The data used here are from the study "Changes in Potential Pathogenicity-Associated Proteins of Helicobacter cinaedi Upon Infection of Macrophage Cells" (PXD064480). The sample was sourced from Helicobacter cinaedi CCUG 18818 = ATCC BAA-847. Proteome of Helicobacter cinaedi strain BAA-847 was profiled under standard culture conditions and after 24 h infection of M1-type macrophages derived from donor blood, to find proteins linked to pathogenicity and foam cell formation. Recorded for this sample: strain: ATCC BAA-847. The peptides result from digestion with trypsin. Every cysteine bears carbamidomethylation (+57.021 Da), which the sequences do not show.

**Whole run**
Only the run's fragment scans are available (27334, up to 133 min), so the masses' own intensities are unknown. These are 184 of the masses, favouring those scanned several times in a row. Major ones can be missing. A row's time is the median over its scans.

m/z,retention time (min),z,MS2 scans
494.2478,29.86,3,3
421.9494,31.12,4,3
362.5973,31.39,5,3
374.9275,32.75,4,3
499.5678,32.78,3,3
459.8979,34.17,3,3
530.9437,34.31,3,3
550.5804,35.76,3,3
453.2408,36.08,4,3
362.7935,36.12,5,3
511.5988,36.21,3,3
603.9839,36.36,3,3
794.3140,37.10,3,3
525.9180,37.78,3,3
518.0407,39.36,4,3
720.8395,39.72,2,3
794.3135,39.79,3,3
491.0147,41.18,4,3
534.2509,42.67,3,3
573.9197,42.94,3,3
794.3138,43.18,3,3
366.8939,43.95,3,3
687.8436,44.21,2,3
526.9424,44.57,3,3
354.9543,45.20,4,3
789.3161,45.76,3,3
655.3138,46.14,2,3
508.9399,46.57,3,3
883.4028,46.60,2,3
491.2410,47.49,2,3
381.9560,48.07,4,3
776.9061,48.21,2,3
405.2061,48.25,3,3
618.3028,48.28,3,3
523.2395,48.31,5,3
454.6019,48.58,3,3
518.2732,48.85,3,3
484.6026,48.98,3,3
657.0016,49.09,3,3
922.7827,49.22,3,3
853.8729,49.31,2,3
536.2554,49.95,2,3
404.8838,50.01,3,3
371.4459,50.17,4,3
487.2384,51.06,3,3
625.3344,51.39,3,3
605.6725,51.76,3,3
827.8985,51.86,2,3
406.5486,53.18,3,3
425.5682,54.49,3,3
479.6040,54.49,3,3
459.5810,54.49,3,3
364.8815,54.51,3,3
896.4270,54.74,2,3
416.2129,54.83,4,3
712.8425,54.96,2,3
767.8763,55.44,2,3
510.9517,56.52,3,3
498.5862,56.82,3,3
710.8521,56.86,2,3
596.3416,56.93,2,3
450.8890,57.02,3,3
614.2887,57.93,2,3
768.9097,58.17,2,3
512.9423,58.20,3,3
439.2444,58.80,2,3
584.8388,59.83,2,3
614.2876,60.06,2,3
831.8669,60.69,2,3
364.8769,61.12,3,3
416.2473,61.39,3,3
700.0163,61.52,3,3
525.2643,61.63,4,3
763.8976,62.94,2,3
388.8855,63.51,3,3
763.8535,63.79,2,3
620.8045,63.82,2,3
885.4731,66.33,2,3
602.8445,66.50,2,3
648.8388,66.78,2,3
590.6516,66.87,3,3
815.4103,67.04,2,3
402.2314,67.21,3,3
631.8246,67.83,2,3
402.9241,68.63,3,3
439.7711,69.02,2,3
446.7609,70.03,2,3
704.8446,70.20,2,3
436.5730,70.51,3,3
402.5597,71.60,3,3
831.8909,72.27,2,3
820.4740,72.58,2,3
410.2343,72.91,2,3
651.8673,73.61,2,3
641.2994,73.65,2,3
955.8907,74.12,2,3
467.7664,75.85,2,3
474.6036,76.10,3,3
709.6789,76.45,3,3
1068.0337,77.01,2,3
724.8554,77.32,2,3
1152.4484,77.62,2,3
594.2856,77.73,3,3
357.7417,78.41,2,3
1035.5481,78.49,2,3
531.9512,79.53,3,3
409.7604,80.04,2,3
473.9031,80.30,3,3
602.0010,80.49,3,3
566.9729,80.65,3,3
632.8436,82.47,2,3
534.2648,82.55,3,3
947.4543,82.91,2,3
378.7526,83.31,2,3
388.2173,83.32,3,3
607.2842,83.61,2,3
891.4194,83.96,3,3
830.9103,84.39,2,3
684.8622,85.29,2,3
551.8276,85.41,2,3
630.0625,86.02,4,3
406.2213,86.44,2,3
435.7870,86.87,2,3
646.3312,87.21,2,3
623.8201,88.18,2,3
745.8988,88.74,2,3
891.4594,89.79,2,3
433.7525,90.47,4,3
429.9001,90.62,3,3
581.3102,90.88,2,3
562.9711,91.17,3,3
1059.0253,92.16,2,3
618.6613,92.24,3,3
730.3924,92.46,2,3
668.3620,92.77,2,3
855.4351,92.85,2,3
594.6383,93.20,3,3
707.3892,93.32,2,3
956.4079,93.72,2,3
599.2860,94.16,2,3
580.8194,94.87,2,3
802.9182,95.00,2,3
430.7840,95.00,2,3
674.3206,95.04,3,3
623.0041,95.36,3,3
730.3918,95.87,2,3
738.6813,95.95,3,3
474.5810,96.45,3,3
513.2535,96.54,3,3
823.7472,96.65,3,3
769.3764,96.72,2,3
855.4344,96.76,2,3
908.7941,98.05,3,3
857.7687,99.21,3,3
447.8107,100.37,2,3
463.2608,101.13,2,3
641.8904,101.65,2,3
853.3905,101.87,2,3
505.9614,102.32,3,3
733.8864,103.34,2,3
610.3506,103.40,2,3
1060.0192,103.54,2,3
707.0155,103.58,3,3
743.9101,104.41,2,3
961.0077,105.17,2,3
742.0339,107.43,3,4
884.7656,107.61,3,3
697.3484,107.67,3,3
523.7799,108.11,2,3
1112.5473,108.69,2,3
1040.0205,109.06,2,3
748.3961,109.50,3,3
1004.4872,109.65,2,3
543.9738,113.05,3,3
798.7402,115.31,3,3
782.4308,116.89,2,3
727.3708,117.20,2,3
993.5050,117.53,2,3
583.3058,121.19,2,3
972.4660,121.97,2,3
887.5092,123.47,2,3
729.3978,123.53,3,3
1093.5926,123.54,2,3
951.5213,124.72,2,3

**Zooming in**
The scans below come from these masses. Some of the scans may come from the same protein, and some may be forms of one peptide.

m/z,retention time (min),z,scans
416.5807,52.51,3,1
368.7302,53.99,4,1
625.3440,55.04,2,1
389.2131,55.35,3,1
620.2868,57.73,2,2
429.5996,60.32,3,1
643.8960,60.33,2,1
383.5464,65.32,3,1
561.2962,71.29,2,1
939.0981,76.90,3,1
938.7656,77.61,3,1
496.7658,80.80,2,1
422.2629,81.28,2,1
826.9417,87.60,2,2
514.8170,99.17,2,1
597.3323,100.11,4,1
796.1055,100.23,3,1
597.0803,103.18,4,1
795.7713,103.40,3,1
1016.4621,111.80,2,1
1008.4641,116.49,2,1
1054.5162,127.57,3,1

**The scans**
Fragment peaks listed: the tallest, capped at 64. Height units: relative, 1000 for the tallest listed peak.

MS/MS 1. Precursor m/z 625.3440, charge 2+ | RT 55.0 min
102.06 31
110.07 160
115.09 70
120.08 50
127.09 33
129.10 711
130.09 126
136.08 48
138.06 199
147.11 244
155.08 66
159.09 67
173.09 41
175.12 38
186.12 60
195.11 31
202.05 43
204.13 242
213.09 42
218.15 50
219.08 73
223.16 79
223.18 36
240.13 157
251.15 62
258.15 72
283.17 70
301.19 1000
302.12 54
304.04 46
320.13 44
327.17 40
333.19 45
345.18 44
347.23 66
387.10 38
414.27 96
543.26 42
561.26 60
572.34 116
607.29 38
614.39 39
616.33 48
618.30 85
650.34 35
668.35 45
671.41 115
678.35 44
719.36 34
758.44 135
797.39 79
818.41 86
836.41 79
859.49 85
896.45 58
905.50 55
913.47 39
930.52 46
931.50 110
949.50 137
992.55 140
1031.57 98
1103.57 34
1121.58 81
Top hit: KESFSVGTLPGK, probability 99%
From: DNA gyrase subunit B (gyrB, A0AAI8QI99)
Assignments:
* 301.19 = y3
* 129.10 = y1-H2O
* 147.11 = y1
* 204.13 = y2
* 240.13 = b2-H2O
* 992.55 = y10
* 949.50 = b9
* 758.44 = y8
* 130.09 = y1-NH3
* 572.34 = y6
* 671.41 = y7
* 414.27 = y4
* 818.41 = b8-H2O
* 1121.58 = y11
* 836.41 = b8
* 258.15 = b2
* 283.17 = y3-H2O
* 155.08 = internal PG
* 561.26 = b5-H2O
* 186.12 = y2-H2O
* 905.50 = y9
* 120.08 = imm(F)
* 345.18 = b3
* 678.35 = b6
* 327.17 = b3-H2O
* 1103.57 = b11
* 127.09 = internal PG-CO
* 102.06 = imm(E)

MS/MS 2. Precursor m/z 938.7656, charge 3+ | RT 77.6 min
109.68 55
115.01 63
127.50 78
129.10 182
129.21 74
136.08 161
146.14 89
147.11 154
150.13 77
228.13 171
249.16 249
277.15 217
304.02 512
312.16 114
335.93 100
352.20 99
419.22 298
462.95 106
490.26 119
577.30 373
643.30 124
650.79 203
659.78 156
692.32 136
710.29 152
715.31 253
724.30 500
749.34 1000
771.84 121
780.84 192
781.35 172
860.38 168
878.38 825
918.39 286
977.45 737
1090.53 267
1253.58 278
Top hit: LADCQSKDPSESEIYLVEGDSAGGSAK via the M+1 peak, probability 99%
From: DNA gyrase subunit B (gyrB, A0AAI8QI99)
Assignments:
* 749.34 = y9
* 878.38 = y10
* 977.45 = y11
* 724.30 = b13^2+
* 577.30 = y7
* 419.22 = y5
* 918.39 = b8
* 1253.58 = y13
* 1090.53 = y12
* 715.31 = b13-H2O^2+
* 249.16 = internal IY-CO
* 277.15 = internal IY
* 650.79 = b12-H2O^2+
* 780.84 = b14^2+
* 129.10 = y1-H2O
* 860.38 = y10-H2O
* 136.08 = imm(Y)
* 659.78 = b12^2+
* 147.11 = y1
* 692.32 = y8
* 643.30 = internal PSESEI
* 771.84 = b14-H2O^2+
* 490.26 = y6

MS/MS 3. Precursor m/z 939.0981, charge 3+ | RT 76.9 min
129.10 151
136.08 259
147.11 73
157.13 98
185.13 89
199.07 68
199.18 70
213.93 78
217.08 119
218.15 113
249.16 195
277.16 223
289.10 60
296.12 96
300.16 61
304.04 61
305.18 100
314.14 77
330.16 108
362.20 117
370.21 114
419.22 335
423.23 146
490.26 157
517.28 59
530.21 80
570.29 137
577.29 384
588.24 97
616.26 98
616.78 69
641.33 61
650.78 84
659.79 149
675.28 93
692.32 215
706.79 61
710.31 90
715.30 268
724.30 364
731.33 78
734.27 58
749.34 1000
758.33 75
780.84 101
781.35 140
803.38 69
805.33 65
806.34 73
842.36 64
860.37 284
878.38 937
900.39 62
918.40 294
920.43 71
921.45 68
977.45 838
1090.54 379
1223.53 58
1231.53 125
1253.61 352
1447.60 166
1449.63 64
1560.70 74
Top hit: LADCQSKDPSESEIYLVEGDSAGGSAK via the M+2 peak, probability 99%
From: DNA gyrase subunit B (gyrB, A0AAI8QI99)
Assignments:
* 749.34 = y9
* 878.38 = y10
* 977.45 = y11
* 577.29 = y7
* 1090.54 = y12
* 724.30 = b13^2+
* 1253.61 = y13
* 419.22 = y5
* 918.40 = b8
* 860.37 = y10-H2O
* 715.30 = b13-H2O^2+
* 136.08 = imm(Y)
* 277.16 = internal IY
* 692.32 = y8
* 249.16 = internal IY-CO
* 1447.60 = b13
* 490.26 = y6
* 129.10 = y1-H2O
* 659.79 = b12^2+
* 781.35 = b14^2+ M+1
* 1231.53 = b11
* 217.08 = internal SE
* 362.20 = y4
* 218.15 = y2
* 330.16 = internal SEI
* 780.84 = b14^2+
* 305.18 = y3
* 616.26 = b11^2+
* 157.13 = a2
* 588.24 = b5
* 296.12 = internal PSE-H2O
* 675.28 = b6
* 185.13 = b2
* 650.78 = b12-H2O^2+
* 731.33 = y9-H2O
* 314.14 = internal PSE
* 147.11 = y1
* 803.38 = b7
* 199.07 = internal SE-H2O
* 900.39 = b8-H2O
* 300.16 = b3
* 289.10 = internal CQ

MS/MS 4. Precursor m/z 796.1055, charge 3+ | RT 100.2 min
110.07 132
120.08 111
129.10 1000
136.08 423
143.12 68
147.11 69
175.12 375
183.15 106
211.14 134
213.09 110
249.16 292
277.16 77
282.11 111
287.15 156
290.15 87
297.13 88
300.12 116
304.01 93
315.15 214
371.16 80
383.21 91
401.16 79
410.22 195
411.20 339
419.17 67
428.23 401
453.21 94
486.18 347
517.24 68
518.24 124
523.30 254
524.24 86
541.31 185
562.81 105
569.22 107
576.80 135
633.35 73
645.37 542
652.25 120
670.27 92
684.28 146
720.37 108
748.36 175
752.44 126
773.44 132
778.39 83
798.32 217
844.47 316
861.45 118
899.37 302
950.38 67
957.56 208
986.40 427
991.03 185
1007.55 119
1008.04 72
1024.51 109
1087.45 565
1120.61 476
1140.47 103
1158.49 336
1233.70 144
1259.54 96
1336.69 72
Top hit: YLKPLVEN(+0.98)GHIYIAQPPLYR via the M+1 peak, probability 90%
From: DNA gyrase subunit B (gyrB, A0AAI8QI99)
Assignments:
* 645.37 = y5
* 1120.61 = y9
* 136.08 = imm(Y)
* 175.12 = y1
* 844.47 = y7
* 249.16 = a2
* 957.56 = y8
* 991.03 = y17^2+
* 1233.70 = y10
* 576.80 = b10^2+
* 110.07 = imm(H)
* 401.16 = internal VEN(+0.98)G
* 277.16 = b2
* 633.35 = b11^2+

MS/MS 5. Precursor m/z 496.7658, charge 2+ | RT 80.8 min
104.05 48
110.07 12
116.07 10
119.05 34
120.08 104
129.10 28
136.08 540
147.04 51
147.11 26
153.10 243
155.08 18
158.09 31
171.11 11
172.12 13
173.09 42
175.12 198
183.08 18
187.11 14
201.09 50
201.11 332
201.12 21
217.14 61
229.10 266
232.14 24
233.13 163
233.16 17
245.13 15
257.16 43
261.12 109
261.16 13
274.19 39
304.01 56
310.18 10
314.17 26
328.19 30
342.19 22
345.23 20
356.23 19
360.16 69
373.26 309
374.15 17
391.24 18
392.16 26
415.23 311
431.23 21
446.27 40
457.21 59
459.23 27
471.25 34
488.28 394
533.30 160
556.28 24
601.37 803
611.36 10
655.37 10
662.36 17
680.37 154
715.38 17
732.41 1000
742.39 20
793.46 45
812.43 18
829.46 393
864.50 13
Top hit: YPMIDVVR, probability 99%
From: DNA gyrase subunit B (gyrB, A0AAI8QI99)
Assignments:
* 732.41 = y6
* 601.37 = y5
* 136.08 = imm(Y)
* 488.28 = y4
* 829.46 = y7
* 201.11 = internal PM-CO
* 415.23 = y7^2+
* 373.26 = y3
* 229.10 = internal PM
* 175.12 = y1
* 233.13 = a2
* 261.12 = b2
* 360.16 = internal MID
* 217.14 = internal MI-CO
* 457.21 = internal PMID
* 104.05 = imm(M)
* 257.16 = y2-NH3
* 274.19 = y2
* 471.25 = y4-NH3
* 158.09 = y1-NH3
* 328.19 = internal IDV
* 459.23 = internal MIDV
* 392.16 = b3
* 556.28 = internal PMIDV
* 342.19 = internal PMI
* 356.23 = y3-NH3
* 812.43 = y7-NH3
* 715.38 = y6-NH3
* 374.15 = b3-H2O
* 245.13 = internal MI
Probably co-isolated: EALFSTLGR (2+), giving b2 201.09, y2 232.14, b3 314.17, y3 345.23, y4 446.27, y5 533.30, y6 680.37, y7 793.46, y8 864.50

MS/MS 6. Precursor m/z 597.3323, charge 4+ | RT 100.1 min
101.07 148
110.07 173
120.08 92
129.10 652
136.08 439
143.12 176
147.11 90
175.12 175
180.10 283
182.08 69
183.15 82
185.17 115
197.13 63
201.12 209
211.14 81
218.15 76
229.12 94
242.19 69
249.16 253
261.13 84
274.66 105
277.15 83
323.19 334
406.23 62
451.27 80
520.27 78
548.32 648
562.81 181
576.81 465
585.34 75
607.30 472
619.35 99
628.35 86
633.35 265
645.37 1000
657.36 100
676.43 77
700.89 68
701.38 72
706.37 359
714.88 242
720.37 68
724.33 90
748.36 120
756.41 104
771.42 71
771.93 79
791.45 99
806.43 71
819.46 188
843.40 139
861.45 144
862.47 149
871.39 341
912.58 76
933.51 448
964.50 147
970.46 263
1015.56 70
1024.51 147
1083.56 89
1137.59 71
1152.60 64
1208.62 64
Top hit: YLKPLVEN(+0.98)GHIYIAQPPLYR via the M+1 peak, probability 85%
From: DNA gyrase subunit B (gyrB, A0AAI8QI99)
Assignments:
* 645.37 = y5
* 548.32 = y4
* 576.81 = b10^2+
* 136.08 = imm(Y)
* 706.37 = b12-NH3^2+
* 323.19 = y5^2+
* 633.35 = b11^2+
* 249.16 = a2
* 714.88 = b12^2+
* 201.12 = internal VE-CO
* 175.12 = y1
* 110.07 = imm(H)
* 862.47 = b15-NH3^2+
* 101.07 = imm(Q)
* 274.66 = y4^2+
* 756.41 = y6-NH3
* 229.12 = internal VE
* 628.35 = y5-NH3
* 277.15 = b2
* 183.15 = internal PL-CO
* 211.14 = internal PL
* 451.27 = y3
* 771.93 = b13^2+ M+1
* 771.42 = b13^2+
* 1015.56 = b9
* 242.19 = internal LK
* 1152.60 = b10

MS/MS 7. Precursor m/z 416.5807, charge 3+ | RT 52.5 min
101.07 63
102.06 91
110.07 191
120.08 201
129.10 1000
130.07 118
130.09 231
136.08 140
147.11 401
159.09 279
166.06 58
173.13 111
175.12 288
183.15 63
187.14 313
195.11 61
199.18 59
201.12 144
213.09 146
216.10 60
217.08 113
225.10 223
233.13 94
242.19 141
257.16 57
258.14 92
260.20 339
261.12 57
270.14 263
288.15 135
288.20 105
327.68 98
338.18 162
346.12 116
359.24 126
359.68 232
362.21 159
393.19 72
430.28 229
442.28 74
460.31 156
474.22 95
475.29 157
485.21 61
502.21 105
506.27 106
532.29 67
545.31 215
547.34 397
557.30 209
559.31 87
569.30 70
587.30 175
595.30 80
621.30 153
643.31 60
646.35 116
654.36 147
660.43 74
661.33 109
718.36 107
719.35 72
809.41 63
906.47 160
Top hit: IKSEEISSIIK via the M+1 peak, probability 90%
From: ATP synthase subunit alpha (atpA, A0ABN0BD88)
Assignments:
* 129.10 = y1-H2O
* 147.11 = y1
* 547.34 = y5
* 260.20 = y2
* 187.14 = y3^2+
* 270.14 = internal ISS-H2O
* 130.09 = y1-NH3
* 587.30 = b5
* 460.31 = y4
* 242.19 = b2
* 288.15 = internal ISS
* 346.12 = internal SEE
* 474.22 = internal KSEE
* 102.06 = imm(E)
* 559.31 = a5
* 660.43 = y6
* 569.30 = b5-H2O

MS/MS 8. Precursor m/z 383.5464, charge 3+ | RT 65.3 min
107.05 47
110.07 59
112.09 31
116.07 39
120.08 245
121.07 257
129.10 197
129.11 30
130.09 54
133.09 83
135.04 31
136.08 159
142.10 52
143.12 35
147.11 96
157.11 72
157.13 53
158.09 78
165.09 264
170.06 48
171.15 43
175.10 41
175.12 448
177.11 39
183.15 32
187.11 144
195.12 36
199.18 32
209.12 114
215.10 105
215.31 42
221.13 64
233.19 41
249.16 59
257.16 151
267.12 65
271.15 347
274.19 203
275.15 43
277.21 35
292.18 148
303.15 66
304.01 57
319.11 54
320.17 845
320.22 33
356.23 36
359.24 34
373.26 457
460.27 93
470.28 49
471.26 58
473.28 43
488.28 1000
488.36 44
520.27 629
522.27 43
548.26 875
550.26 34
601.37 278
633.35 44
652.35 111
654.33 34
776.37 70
Relative to scan 5, this peptide measures about 156.10 Da heavier. Shared peaks include scan 5's y1, y2, y3, y4 and y5. Moved by the same mass: scan 5's b3 to 548.26 (b4 here).
Top hit: RYPMIDVVR, probability 99%
From: DNA gyrase subunit B (gyrB, A0AAI8QI99)
Assignments:
* 488.28 = y4
* 548.26 = b4
* 320.17 = b2
* 520.27 = a4
* 373.26 = y3
* 175.12 = y1
* 601.37 = y5
* 274.19 = y2
* 136.08 = imm(Y)
* 257.16 = y2-NH3
* 292.18 = a2
* 187.11 = internal DV-CO
* 209.12 = b3^2+
* 215.10 = internal DV
* 158.09 = y1-NH3
* 157.11 = y1-H2O
* 776.37 = b6
* 303.15 = b2-NH3
* 471.26 = y4-NH3
* 470.28 = y4-H2O
* 356.23 = y3-NH3
* 112.09 = imm(R-NH3)
* 129.11 = a1

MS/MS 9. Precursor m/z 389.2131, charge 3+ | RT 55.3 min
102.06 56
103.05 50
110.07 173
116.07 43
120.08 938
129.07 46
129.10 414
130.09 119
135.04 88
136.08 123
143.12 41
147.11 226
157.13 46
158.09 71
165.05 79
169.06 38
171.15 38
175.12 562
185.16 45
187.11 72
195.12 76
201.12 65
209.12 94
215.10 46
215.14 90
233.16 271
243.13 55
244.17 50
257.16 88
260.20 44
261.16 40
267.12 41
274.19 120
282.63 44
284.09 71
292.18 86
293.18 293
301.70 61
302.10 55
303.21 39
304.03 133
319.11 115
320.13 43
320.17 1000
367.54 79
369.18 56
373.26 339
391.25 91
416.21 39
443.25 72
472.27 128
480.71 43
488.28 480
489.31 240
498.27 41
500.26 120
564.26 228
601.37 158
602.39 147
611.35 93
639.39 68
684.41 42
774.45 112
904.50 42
Top hit: RYPM(+15.99)IDVVR via the M+1 peak, probability 99%
From: DNA gyrase subunit B (gyrB, A0AAI8QI99)
Assignments:
* 320.17 = b2
* 175.12 = y1
* 488.28 = y4
* 373.26 = y3
* 564.26 = b4
* 601.37 = y5
* 136.08 = imm(Y)
* 274.19 = y2
* 500.26 = b4-CH4SO
* 209.12 = b3^2+
* 257.16 = y2-NH3
* 292.18 = a2
* 367.54 = precursor-CH4SO^3+
* 158.09 = y1-NH3
* 282.63 = b4^2+
* 684.41 = y6-CH4SO

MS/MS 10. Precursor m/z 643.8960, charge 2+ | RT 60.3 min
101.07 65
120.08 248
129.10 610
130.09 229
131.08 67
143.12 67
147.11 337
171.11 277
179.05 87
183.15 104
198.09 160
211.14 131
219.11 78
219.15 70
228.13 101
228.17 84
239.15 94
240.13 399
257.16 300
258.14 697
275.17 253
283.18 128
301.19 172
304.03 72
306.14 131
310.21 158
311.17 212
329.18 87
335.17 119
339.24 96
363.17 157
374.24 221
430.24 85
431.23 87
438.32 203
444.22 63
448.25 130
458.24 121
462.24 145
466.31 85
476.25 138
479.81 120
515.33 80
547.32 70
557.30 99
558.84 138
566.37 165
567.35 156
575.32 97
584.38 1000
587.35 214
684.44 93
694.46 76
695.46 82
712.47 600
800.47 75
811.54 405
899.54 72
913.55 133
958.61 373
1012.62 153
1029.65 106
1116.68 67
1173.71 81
Top hit: LGSAFVKPIVQK, probability 99%
From: DNA gyrase subunit B (gyrB, A0AAI8QI99)
Assignments:
* 584.38 = y5
* 258.14 = b3
* 129.10 = y1-H2O
* 712.47 = y6
* 811.54 = y7
* 240.13 = b3-H2O
* 958.61 = y8
* 147.11 = y1
* 257.16 = y2-H2O
* 171.11 = b2
* 275.17 = y2
* 120.08 = imm(F)
* 130.09 = y1-NH3
* 374.24 = y3
* 587.35 = y11^2+
* 311.17 = b4-H2O
* 301.19 = a4
* 310.21 = internal PIV
* 363.17 = internal GSAF
* 567.35 = y5-NH3
* 1012.62 = b10
* 558.84 = y10^2+
* 476.25 = b5
* 913.55 = b9
* 211.14 = internal PI
* 306.14 = internal SAF
* 448.25 = a5
* 458.24 = b5-H2O
* 479.81 = y8^2+
* 1029.65 = y9
* 183.15 = internal PI-CO
* 228.13 = internal VQ
* 557.30 = b6-H2O
* 575.32 = b6
* 339.24 = internal KPI
* 329.18 = b4
* 228.17 = internal VK
* 515.33 = y9^2+
* 219.11 = internal AF
* 800.47 = b8
* 547.32 = a6
* 1116.68 = y10
* 143.12 = a2
* 101.07 = imm(Q)

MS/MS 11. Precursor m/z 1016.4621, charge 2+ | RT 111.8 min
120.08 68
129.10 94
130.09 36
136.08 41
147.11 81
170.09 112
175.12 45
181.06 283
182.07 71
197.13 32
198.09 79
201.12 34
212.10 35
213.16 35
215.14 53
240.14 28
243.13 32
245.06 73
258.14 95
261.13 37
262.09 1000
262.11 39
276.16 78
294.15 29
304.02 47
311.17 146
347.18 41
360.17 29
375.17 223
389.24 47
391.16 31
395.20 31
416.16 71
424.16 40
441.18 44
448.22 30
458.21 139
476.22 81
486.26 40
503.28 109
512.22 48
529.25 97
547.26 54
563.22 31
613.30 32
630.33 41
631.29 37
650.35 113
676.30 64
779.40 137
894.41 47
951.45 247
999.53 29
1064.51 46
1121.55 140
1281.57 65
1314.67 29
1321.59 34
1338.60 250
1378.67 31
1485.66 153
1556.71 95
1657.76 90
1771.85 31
Top hit: NM(+15.99)ITAFGCGIGDEFNIEK, probability 99%
From: DNA gyrase subunit B (gyrB, A0AAI8QI99)
Assignments:
* 262.09 = b2
* 1338.60 = y12
* 951.45 = y8
* 375.17 = b3
* 1485.66 = y13
* 311.17 = b3-CH4SO
* 1121.55 = y10
* 458.21 = b4-H2O
* 779.40 = y6
* 650.35 = y5
* 503.28 = y4
* 529.25 = b5-H2O
* 258.14 = y2-H2O
* 1556.71 = y14
* 129.10 = y1-H2O
* 1657.76 = y15
* 476.22 = b4
* 147.11 = y1
* 198.09 = b2-CH4SO
* 276.16 = y2
* 245.06 = b2-NH3
* 120.08 = imm(F)
* 1281.57 = y11
* 547.26 = b5
* 215.14 = internal IT
* 894.41 = y7
* 389.24 = y3
* 1064.51 = y9
* 347.18 = a3
* 630.33 = b6-CH4SO
* 486.26 = y4-NH3
* 261.13 = internal M(+15.99)I
* 130.09 = y1-NH3
* 1321.59 = y12-NH3
* 197.13 = internal IT-H2O
* 243.13 = internal IE
* 391.16 = internal EFN
* 448.22 = a4

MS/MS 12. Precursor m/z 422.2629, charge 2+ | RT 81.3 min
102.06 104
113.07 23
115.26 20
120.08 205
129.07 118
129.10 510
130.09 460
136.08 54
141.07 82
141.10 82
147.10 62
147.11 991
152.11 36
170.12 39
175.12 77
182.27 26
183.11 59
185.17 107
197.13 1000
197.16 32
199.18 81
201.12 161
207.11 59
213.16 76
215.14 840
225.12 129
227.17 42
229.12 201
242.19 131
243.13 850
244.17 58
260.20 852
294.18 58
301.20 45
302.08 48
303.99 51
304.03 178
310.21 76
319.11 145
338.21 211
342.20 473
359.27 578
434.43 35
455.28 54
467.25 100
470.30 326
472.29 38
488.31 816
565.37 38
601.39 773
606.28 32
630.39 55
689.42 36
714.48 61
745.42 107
Top hit: ELLEVLK, probability 99%
From: DNA gyrase subunit B (gyrB, A0AAI8QI99)
Assignments:
* 147.11 = y1
* 260.20 = y2
* 243.13 = b2
* 215.14 = a2
* 488.31 = y4
* 601.39 = y5
* 359.27 = y3
* 129.10 = y1-H2O
* 342.20 = internal LEV
* 130.09 = y1-NH3
* 470.30 = y4-H2O
* 338.21 = b3-H2O
* 229.12 = internal EV
* 201.12 = internal EV-CO
* 242.19 = y2-H2O
* 225.12 = b2-H2O
* 185.17 = internal VL-CO
* 102.06 = a1
* 467.25 = b4-H2O
* 199.18 = internal LL-CO
* 213.16 = internal VL
* 714.48 = y6
* 455.28 = internal LLEV
* 301.20 = y5^2+
* 227.17 = internal LL

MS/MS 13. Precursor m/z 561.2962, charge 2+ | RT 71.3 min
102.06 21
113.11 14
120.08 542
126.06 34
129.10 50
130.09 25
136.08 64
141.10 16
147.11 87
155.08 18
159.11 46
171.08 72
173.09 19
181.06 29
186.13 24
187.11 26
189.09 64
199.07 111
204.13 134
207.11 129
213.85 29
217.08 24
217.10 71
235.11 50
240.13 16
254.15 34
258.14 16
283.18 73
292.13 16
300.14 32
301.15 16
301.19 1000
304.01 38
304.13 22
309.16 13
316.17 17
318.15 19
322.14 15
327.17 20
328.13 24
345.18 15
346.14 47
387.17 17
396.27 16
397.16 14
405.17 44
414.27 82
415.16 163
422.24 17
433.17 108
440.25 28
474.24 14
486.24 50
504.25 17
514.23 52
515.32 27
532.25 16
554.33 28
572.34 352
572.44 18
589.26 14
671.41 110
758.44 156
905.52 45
Relative to scan 1, the neutral mass is about 128.10 Da lighter. Shared peaks include scan 1's y1, y2, y3, y4, y6, y7, y8 and y9. Shifted by that mass: that scan's b3 to 217.08 (b2 here).
Top hit: ESFSVGTLPGK, probability 99%
From: DNA gyrase subunit B (gyrB, A0AAI8QI99)
Assignments:
* 301.19 = y3
* 120.08 = imm(F)
* 572.34 = y6
* 758.44 = y8
* 204.13 = y2
* 207.11 = internal SF-CO
* 199.07 = b2-H2O
* 671.41 = y7
* 433.17 = b4-H2O
* 147.11 = y1
* 414.27 = y4
* 283.18 = y3-H2O
* 189.09 = a2
* 235.11 = internal SF
* 129.10 = y1-H2O
* 346.14 = b3-H2O
* 905.52 = y9
* 554.33 = y6-H2O
* 515.32 = y5
* 187.11 = y2-NH3
* 130.09 = y1-NH3
* 217.08 = b2
* 186.13 = y2-H2O
* 304.13 = internal SFS-H2O
* 102.06 = a1
* 155.08 = internal PG
* 532.25 = b5-H2O
* 258.14 = internal VGT
* 240.13 = internal VGT-H2O
* 322.14 = internal SFS
* 345.18 = internal SVGT
* 589.26 = b6-H2O

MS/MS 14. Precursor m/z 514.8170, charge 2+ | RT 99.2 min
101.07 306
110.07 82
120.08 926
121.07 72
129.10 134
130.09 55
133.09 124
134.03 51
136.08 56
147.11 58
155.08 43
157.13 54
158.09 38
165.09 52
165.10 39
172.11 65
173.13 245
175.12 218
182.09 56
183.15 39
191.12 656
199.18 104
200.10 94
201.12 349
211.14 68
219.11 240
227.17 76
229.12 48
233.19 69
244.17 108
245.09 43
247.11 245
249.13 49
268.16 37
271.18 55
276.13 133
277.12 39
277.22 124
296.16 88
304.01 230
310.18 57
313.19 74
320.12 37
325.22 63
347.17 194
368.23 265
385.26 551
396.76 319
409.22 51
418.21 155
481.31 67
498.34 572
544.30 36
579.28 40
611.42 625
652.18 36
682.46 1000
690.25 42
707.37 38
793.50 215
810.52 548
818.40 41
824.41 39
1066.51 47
Top hit: AFQAILPLR, probability 99%
From: DNA gyrase subunit B (gyrB, A0AAI8QI99)
Assignments:
* 682.46 = y6
* 120.08 = imm(F)
* 191.12 = a2
* 611.42 = y5
* 498.34 = y4
* 385.26 = y3
* 810.52 = y7
* 101.07 = imm(Q)
* 368.23 = y3-NH3
* 219.11 = b2
* 175.12 = y1
* 793.50 = y7-NH3
* 347.17 = b3
* 418.21 = b4
* 276.13 = internal FQ
* 199.18 = internal IL-CO
* 200.10 = internal QA
* 227.17 = internal IL
* 313.19 = internal QAI
* 211.14 = internal LP
* 481.31 = y4-NH3
* 172.11 = internal QA-CO
* 271.18 = y2-NH3
* 183.15 = internal LP-CO
* 158.09 = y1-NH3

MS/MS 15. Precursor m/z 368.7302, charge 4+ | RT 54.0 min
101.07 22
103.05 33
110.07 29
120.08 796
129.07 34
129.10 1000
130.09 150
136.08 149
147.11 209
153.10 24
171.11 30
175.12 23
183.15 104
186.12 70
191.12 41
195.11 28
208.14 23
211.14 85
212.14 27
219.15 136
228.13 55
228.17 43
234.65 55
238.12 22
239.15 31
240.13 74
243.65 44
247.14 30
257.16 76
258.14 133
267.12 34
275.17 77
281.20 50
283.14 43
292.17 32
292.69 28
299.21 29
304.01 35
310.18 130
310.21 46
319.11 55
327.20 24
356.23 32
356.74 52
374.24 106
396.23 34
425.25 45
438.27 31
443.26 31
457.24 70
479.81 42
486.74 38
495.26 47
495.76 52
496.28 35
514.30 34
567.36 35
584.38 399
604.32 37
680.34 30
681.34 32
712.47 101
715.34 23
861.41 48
Compared with scan 10, the neutral mass is about 185.11 Da heavier. The peaks in common include that scan's y1, y2, y3, y5, y6 and y8^2+. Moved by the same mass: that scan's b2 to 356.23 (b4 here), b3 to 443.26 (b5 here), b4 to 514.30 (b6 here).
Top hit: GKLGSAFVKPIVQK, probability 99%
From: DNA gyrase subunit B (gyrB, A0AAI8QI99)
Assignments:
* 129.10 = y1-H2O
* 120.08 = imm(F)
* 584.38 = y5
* 147.11 = y1
* 130.09 = y1-NH3
* 219.15 = internal FV-CO
* 258.14 = y2-NH3
* 374.24 = y3
* 183.15 = internal PI-CO
* 712.47 = y6
* 211.14 = internal PI
* 275.17 = y2
* 257.16 = y2-H2O
* 186.12 = b2
* 228.13 = internal VQ
* 356.74 = y6^2+
* 281.20 = b3-H2O
* 310.21 = internal PIV
* 425.25 = b5-H2O
* 228.17 = internal VK
* 479.81 = y8^2+
* 496.28 = b6-H2O
* 514.30 = b6
* 356.23 = b4
* 443.26 = b5
* 171.11 = internal LG
* 247.14 = internal FV
* 299.21 = b3
* 292.69 = y5^2+
* 101.07 = imm(Q)

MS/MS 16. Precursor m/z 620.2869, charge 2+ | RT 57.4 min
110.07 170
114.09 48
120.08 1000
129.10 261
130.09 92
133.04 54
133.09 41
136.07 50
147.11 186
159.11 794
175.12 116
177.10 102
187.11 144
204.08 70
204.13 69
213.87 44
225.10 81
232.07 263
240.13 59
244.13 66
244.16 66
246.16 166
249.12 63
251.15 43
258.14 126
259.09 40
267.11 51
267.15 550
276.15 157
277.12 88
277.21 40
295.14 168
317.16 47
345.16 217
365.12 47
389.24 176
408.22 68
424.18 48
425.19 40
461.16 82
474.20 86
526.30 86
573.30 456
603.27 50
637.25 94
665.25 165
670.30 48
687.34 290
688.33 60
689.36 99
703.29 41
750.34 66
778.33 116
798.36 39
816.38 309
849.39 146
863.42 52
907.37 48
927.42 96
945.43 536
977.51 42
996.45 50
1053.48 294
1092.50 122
Top hit: FFEENPTEAR, probability 99%
From: DNA gyrase subunit B (gyrB, A0AAI8QI99)
Assignments:
* 120.08 = imm(F)
* 267.15 = a2
* 945.43 = y8
* 573.30 = y5
* 816.38 = y7
* 687.34 = y6
* 295.14 = b2
* 246.16 = y2
* 1092.50 = y9
* 175.12 = y1
* 927.42 = y8-H2O
* 277.12 = internal FE
* 249.12 = internal FE-CO
* 424.18 = b3
* 259.09 = internal EE

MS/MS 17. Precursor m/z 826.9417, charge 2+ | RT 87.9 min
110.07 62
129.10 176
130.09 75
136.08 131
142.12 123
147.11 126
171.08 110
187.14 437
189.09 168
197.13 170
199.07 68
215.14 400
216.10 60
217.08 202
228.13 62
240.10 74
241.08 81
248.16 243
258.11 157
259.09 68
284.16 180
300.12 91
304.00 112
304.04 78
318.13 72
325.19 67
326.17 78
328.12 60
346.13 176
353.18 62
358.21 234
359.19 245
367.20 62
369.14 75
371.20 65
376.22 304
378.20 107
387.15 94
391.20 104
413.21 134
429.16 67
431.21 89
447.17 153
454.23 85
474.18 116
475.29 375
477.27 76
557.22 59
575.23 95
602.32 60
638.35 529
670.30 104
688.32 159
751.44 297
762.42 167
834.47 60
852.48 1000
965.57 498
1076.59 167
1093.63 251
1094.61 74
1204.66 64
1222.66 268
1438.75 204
Top hit: ITSEEQITLYVQTK, probability 99%
From: DNA gyrase subunit B (gyrB, A0AAI8QI99)
Assignments:
* 852.48 = y7
* 638.35 = y5
* 965.57 = y8
* 187.14 = a2
* 215.14 = b2
* 475.29 = y4
* 376.22 = y3
* 751.44 = y6
* 1222.66 = y10
* 1093.63 = y9
* 359.19 = y3-NH3
* 248.16 = y2
* 358.21 = y3-H2O
* 1438.75 = y12
* 217.08 = internal SE
* 284.16 = b3-H2O
* 346.13 = internal SEE
* 129.10 = y1-H2O
* 197.13 = b2-H2O
* 189.09 = internal TS
* 1076.59 = y9-NH3
* 688.32 = b6
* 258.11 = internal EQ
* 447.17 = internal TSEE
* 413.21 = b4-H2O
* 136.08 = imm(Y)
* 147.11 = y1
* 474.18 = internal SEEQ
* 171.08 = internal TS-H2O
* 378.20 = internal TLY
* 391.20 = internal YVQ
* 670.30 = b6-H2O
* 387.15 = internal EEQ
* 300.12 = internal TSE-H2O
* 431.21 = b4
* 241.08 = internal EE-H2O
* 477.27 = internal TLYV
* 369.14 = internal EEQ-H2O
* 130.09 = y1-NH3
* 240.10 = internal EQ-H2O
* 318.13 = internal TSE
* 259.09 = internal EE
* 199.07 = internal SE-H2O
* 371.20 = internal EQI
* 1204.66 = y10-H2O
* 353.18 = internal EQI-H2O
* 228.13 = internal VQ
* 328.12 = internal SEE-H2O
* 834.47 = y7-H2O

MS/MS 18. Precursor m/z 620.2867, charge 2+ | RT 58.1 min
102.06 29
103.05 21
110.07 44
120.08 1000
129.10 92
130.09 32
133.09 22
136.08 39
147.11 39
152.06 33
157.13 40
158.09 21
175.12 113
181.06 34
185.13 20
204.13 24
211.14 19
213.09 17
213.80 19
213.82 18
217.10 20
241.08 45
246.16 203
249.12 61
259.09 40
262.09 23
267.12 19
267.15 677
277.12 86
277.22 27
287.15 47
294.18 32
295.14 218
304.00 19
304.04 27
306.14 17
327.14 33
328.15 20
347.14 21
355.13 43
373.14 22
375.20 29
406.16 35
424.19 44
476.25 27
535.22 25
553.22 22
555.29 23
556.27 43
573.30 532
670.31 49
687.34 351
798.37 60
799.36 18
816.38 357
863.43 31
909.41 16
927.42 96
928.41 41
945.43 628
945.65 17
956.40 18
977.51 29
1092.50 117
Same precursor as scan 16. Recurring here: scan 16's b3, y1, y2, y5, y6, y7, y8 and y9.
Top hit: FFEENPTEAR, probability 99%
From: DNA gyrase subunit B (gyrB, A0AAI8QI99)
Assignments:
* 120.08 = imm(F)
* 267.15 = a2
* 945.43 = y8
* 573.30 = y5
* 816.38 = y7
* 687.34 = y6
* 295.14 = b2
* 246.16 = y2
* 1092.50 = y9
* 175.12 = y1
* 927.42 = y8-H2O
* 277.12 = internal FE
* 249.12 = internal FE-CO
* 798.37 = y7-H2O
* 670.31 = y6-NH3
* 287.15 = y5^2+
* 241.08 = internal EE-H2O
* 424.19 = b3
* 355.13 = internal EEN-H2O
* 556.27 = y5-NH3
* 928.41 = y8-NH3
* 259.09 = internal EE
* 375.20 = y3
* 102.06 = imm(E)
* 476.25 = y4
* 535.22 = b4-H2O
* 555.29 = y5-H2O
* 373.14 = internal EEN
* 553.22 = b4
* 158.09 = y1-NH3
* 328.15 = internal PTE
* 799.36 = y7-NH3

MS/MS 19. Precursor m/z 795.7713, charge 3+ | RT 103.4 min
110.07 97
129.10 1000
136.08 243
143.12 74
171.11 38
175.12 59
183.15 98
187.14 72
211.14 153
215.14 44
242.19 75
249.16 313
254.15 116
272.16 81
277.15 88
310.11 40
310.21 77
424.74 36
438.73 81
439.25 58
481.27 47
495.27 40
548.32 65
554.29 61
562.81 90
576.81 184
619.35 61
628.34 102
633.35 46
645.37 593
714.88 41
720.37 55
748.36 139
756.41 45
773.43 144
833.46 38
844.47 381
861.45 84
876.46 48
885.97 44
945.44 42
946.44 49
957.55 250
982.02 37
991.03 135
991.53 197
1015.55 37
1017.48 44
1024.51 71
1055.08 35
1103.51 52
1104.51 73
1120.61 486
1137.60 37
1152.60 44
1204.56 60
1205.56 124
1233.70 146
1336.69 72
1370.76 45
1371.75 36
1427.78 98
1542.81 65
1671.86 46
Top hit: YLKPLVEN(+0.98)GHIYIAQPPLYR, probability 98%
From: DNA gyrase subunit B (gyrB, A0AAI8QI99)
Assignments:
* 645.37 = y5
* 1120.61 = y9
* 844.47 = y7
* 249.16 = a2
* 957.55 = y8
* 136.08 = imm(Y)
* 991.53 = y17^2+ M+1
* 576.81 = b10^2+
* 211.14 = internal PL
* 1233.70 = y10
* 773.43 = y6
* 991.03 = y17^2+
* 628.34 = y5-NH3
* 1427.78 = y12
* 183.15 = internal PL-CO
* 110.07 = imm(H)
* 277.15 = b2
* 310.21 = internal PLV
* 242.19 = internal LK
* 1542.81 = y13
* 548.32 = y4
* 554.29 = internal PLVEN(+0.98)
* 175.12 = y1
* 1671.86 = y14
* 633.35 = b11^2+
* 756.41 = y6-NH3
* 1370.76 = y11
* 885.97 = y15^2+
* 1152.60 = b10
* 714.88 = b12^2+
* 310.11 = internal N(+0.98)GH
* 982.02 = y17-H2O^2+
* 1015.55 = b9
* 1055.08 = y18^2+

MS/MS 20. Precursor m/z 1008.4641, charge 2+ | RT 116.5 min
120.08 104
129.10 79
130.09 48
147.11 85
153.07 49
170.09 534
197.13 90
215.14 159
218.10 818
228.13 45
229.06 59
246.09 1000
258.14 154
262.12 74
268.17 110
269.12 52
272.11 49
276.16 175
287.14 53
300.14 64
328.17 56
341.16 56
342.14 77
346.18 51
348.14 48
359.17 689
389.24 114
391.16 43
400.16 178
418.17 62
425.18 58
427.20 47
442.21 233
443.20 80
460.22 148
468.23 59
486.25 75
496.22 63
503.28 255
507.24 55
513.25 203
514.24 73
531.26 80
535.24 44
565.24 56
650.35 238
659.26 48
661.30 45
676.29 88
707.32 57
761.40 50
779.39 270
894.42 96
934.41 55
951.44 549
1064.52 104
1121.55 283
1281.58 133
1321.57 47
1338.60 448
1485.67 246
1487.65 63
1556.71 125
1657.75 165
Against scan 11, the neutral mass is about 16.00 Da lighter. Recurring here: that scan's y8, y9, y10, y11, y12, y13, y14 and y15. Moved by the same mass: that scan's b2 to 246.09, b3 to 359.17, b4 to 460.22, b5 to 531.26.
Top hit: NMITAFGCGIGDEFNIEK, probability 99%
From: DNA gyrase subunit B (gyrB, A0AAI8QI99)
Assignments:
* 246.09 = b2
* 218.10 = a2
* 359.17 = b3
* 951.44 = y8
* 1338.60 = y12
* 1121.55 = y10
* 779.39 = y6
* 503.28 = y4
* 1485.67 = y13
* 650.35 = y5
* 442.21 = b4-H2O
* 513.25 = b5-H2O
* 276.16 = y2
* 1657.75 = y15
* 215.14 = internal IT
* 258.14 = y2-H2O
* 460.22 = b4
* 1281.58 = y11
* 1556.71 = y14
* 389.24 = y3
* 120.08 = imm(F)
* 1064.52 = y9
* 894.42 = y7
* 197.13 = internal IT-H2O
* 147.11 = y1
* 531.26 = b5
* 129.10 = y1-H2O
* 262.12 = internal FN
* 229.06 = b2-NH3
* 328.17 = internal MIT-H2O
* 341.16 = b3-H2O
* 934.41 = y8-NH3
* 346.18 = internal MIT
* 130.09 = y1-NH3
* 1321.57 = y12-NH3
* 661.30 = b6-NH3
* 228.13 = internal NI
* 391.16 = internal EFN

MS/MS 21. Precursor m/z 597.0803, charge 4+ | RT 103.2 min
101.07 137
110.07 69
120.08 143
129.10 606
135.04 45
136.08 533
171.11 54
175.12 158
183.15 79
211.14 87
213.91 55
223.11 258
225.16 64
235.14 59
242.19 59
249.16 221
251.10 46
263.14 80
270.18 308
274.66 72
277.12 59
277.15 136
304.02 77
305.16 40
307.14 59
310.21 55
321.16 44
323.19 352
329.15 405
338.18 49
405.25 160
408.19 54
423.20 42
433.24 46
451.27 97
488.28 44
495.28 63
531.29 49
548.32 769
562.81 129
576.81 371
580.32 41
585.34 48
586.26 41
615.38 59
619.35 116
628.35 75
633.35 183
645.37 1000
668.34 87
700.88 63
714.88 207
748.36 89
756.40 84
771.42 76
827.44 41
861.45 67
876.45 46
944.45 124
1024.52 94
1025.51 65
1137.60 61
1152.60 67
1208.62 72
Same neutral mass as scan 19, in a different charge state and at about the same time. Shared peaks include that scan's b2, b10, b10^2+, b11^2+, b12^2+, y1, y4 and y5.
Top hit: YLKPLVEN(+0.98)GHIYIAQPPLYR, probability 95%
From: DNA gyrase subunit B (gyrB, A0AAI8QI99)
Assignments:
* 645.37 = y5
* 548.32 = y4
* 136.08 = imm(Y)
* 576.81 = b10^2+
* 323.19 = y5^2+
* 249.16 = a2
* 714.88 = b12^2+
* 633.35 = b11^2+
* 405.25 = b3
* 175.12 = y1
* 101.07 = imm(Q)
* 277.15 = b2
* 451.27 = y3
* 211.14 = internal PL
* 756.40 = y6-NH3
* 183.15 = internal PL-CO
* 771.42 = b13^2+
* 628.35 = y5-NH3
* 274.66 = y4^2+
* 110.07 = imm(H)
* 1152.60 = b10
* 615.38 = b5
* 242.19 = internal LK
* 310.21 = internal PLV
* 531.29 = y4-NH3
* 338.18 = y2
* 321.16 = y2-NH3
* 423.20 = internal N(+0.98)GHI
* 827.44 = y7-NH3

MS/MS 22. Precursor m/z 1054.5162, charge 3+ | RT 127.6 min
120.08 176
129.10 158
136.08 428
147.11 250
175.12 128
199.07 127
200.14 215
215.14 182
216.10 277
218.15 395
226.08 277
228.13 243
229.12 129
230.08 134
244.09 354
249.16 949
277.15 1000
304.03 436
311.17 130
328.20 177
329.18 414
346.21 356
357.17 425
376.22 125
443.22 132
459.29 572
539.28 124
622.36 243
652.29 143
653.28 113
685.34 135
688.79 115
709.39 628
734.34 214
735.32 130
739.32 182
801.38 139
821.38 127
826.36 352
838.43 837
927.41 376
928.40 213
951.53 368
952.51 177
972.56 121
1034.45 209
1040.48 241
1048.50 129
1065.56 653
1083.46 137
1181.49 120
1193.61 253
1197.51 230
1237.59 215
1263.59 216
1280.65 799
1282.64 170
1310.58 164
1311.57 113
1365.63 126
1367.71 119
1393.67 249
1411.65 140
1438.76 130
Top hit: YLVENDSFDNLTLNELSQNIESYLQAK via the M+1 peak, probability 98%
From: DNA gyrase subunit B (gyrB, A0AAI8QI99)
Assignments:
* 277.15 = b2
* 249.16 = a2
* 838.43 = y7
* 1280.65 = y11
* 1065.56 = y9
* 709.39 = y6
* 459.29 = y4
* 136.08 = imm(Y)
* 357.17 = internal LNE
* 329.18 = y3-NH3
* 218.15 = y2
* 346.21 = y3
* 244.09 = internal EN
* 216.10 = internal SQ
* 226.08 = internal EN-H2O
* 1193.61 = y10
* 147.11 = y1
* 228.13 = internal NL
* 622.36 = y5
* 1197.51 = b10
* 200.14 = y2-H2O
* 734.34 = b6
* 215.14 = internal LT
* 328.20 = y3-H2O
* 120.08 = imm(F)
* 1310.58 = b11
* 129.10 = y1-H2O
* 1411.65 = b12
* 1083.46 = b9
* 230.08 = internal ND
* 443.22 = internal LSQN
* 229.12 = internal VE
* 1048.50 = precursor-NH3^3+
* 376.22 = b3

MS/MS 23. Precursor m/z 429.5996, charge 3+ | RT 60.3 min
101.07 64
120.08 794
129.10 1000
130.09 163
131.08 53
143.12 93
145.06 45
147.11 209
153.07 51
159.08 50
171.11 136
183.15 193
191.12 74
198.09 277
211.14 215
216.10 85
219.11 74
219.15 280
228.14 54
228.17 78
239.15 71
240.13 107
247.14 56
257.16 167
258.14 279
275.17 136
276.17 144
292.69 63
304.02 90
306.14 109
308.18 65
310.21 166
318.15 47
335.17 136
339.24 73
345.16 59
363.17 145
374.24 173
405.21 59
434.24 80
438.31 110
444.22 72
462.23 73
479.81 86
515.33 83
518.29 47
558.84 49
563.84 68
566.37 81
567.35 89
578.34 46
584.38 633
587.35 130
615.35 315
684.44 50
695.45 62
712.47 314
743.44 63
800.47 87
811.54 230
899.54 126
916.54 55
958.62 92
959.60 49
Same neutral mass as scan 10, in a different charge state and at about the same time. Shared peaks include that scan's y3, y5, y6, y7, y8^2+, y9^2+, y10^2+ and y11^2+.
Top hit: LGSAFVKPIVQK, probability 99%
From: DNA gyrase subunit B (gyrB, A0AAI8QI99)
Assignments:
* 129.10 = y1-H2O
* 120.08 = imm(F)
* 584.38 = y5
* 712.47 = y6
* 219.15 = internal FV-CO
* 258.14 = b3
* 198.09 = internal GSA-H2O
* 811.54 = y7
* 211.14 = internal PI
* 147.11 = y1
* 183.15 = internal PI-CO
* 374.24 = y3
* 257.16 = y2-H2O
* 310.21 = internal PIV
* 130.09 = y1-NH3
* 363.17 = internal GSAF
* 275.17 = y2
* 171.11 = b2
* 587.35 = y11^2+
* 438.31 = internal VKPI
* 306.14 = internal SAF
* 240.13 = b3-H2O
* 143.12 = a2
* 567.35 = y5-NH3
* 800.47 = b8
* 479.81 = y8^2+
* 216.10 = internal GSA
* 515.33 = y9^2+
* 228.17 = internal VK
* 191.12 = internal AF-CO
* 219.11 = internal AF
* 339.24 = internal KPI
* 101.07 = imm(Q)
* 292.69 = y5^2+
* 405.21 = internal SAFV
* 247.14 = internal FV
* 228.14 = internal VQ
* 131.08 = internal SA-CO
* 159.08 = internal SA
* 558.84 = y10^2+
* 578.34 = y11-H2O^2+
* 145.06 = internal GS

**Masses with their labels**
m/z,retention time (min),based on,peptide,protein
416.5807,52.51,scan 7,IKSEEISSIIK via the M+1 peak,atpA
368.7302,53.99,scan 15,GKLGSAFVKPIVQK,gyrB
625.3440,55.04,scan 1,KESFSVGTLPGK,gyrB
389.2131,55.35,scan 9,RYPM(+15.99)IDVVR via the M+1 peak,gyrB
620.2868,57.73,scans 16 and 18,FFEENPTEAR,gyrB
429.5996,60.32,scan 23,LGSAFVKPIVQK,gyrB
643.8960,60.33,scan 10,LGSAFVKPIVQK,gyrB
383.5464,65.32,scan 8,RYPMIDVVR,gyrB
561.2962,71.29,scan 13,ESFSVGTLPGK,gyrB
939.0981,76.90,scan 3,LADCQSKDPSESEIYLVEGDSAGGSAK via the M+2 peak,gyrB
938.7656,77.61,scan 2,LADCQSKDPSESEIYLVEGDSAGGSAK via the M+1 peak,gyrB
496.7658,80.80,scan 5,YPMIDVVR,gyrB
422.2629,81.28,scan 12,ELLEVLK,gyrB
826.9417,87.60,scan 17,ITSEEQITLYVQTK,gyrB
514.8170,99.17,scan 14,AFQAILPLR,gyrB
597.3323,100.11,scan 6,YLKPLVEN(+0.98)GHIYIAQPPLYR via the M+1 peak,gyrB
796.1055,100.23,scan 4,YLKPLVEN(+0.98)GHIYIAQPPLYR via the M+1 peak,gyrB
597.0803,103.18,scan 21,YLKPLVEN(+0.98)GHIYIAQPPLYR,gyrB
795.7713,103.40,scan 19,YLKPLVEN(+0.98)GHIYIAQPPLYR,gyrB
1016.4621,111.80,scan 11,NM(+15.99)ITAFGCGIGDEFNIEK,gyrB
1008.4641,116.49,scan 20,NMITAFGCGIGDEFNIEK,gyrB
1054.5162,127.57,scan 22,YLVENDSFDNLTLNELSQNIESYLQAK via the M+1 peak,gyrB

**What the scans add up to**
- Scans 1, 2, 3, 4, 5, 6, 8, 9, 10, 11, 12, 13, 14, 15, 16, 17, 18, 19, 20, 21, 22 and 23: 14 peptides of DNA gyrase subunit B (gyrB, A0AAI8QI99). These scans cover residues 335-348, 357-366, 392-430, 436-444, 466-483, 513-532, 569-575, 590-625 and 633-646 of its 772 residues.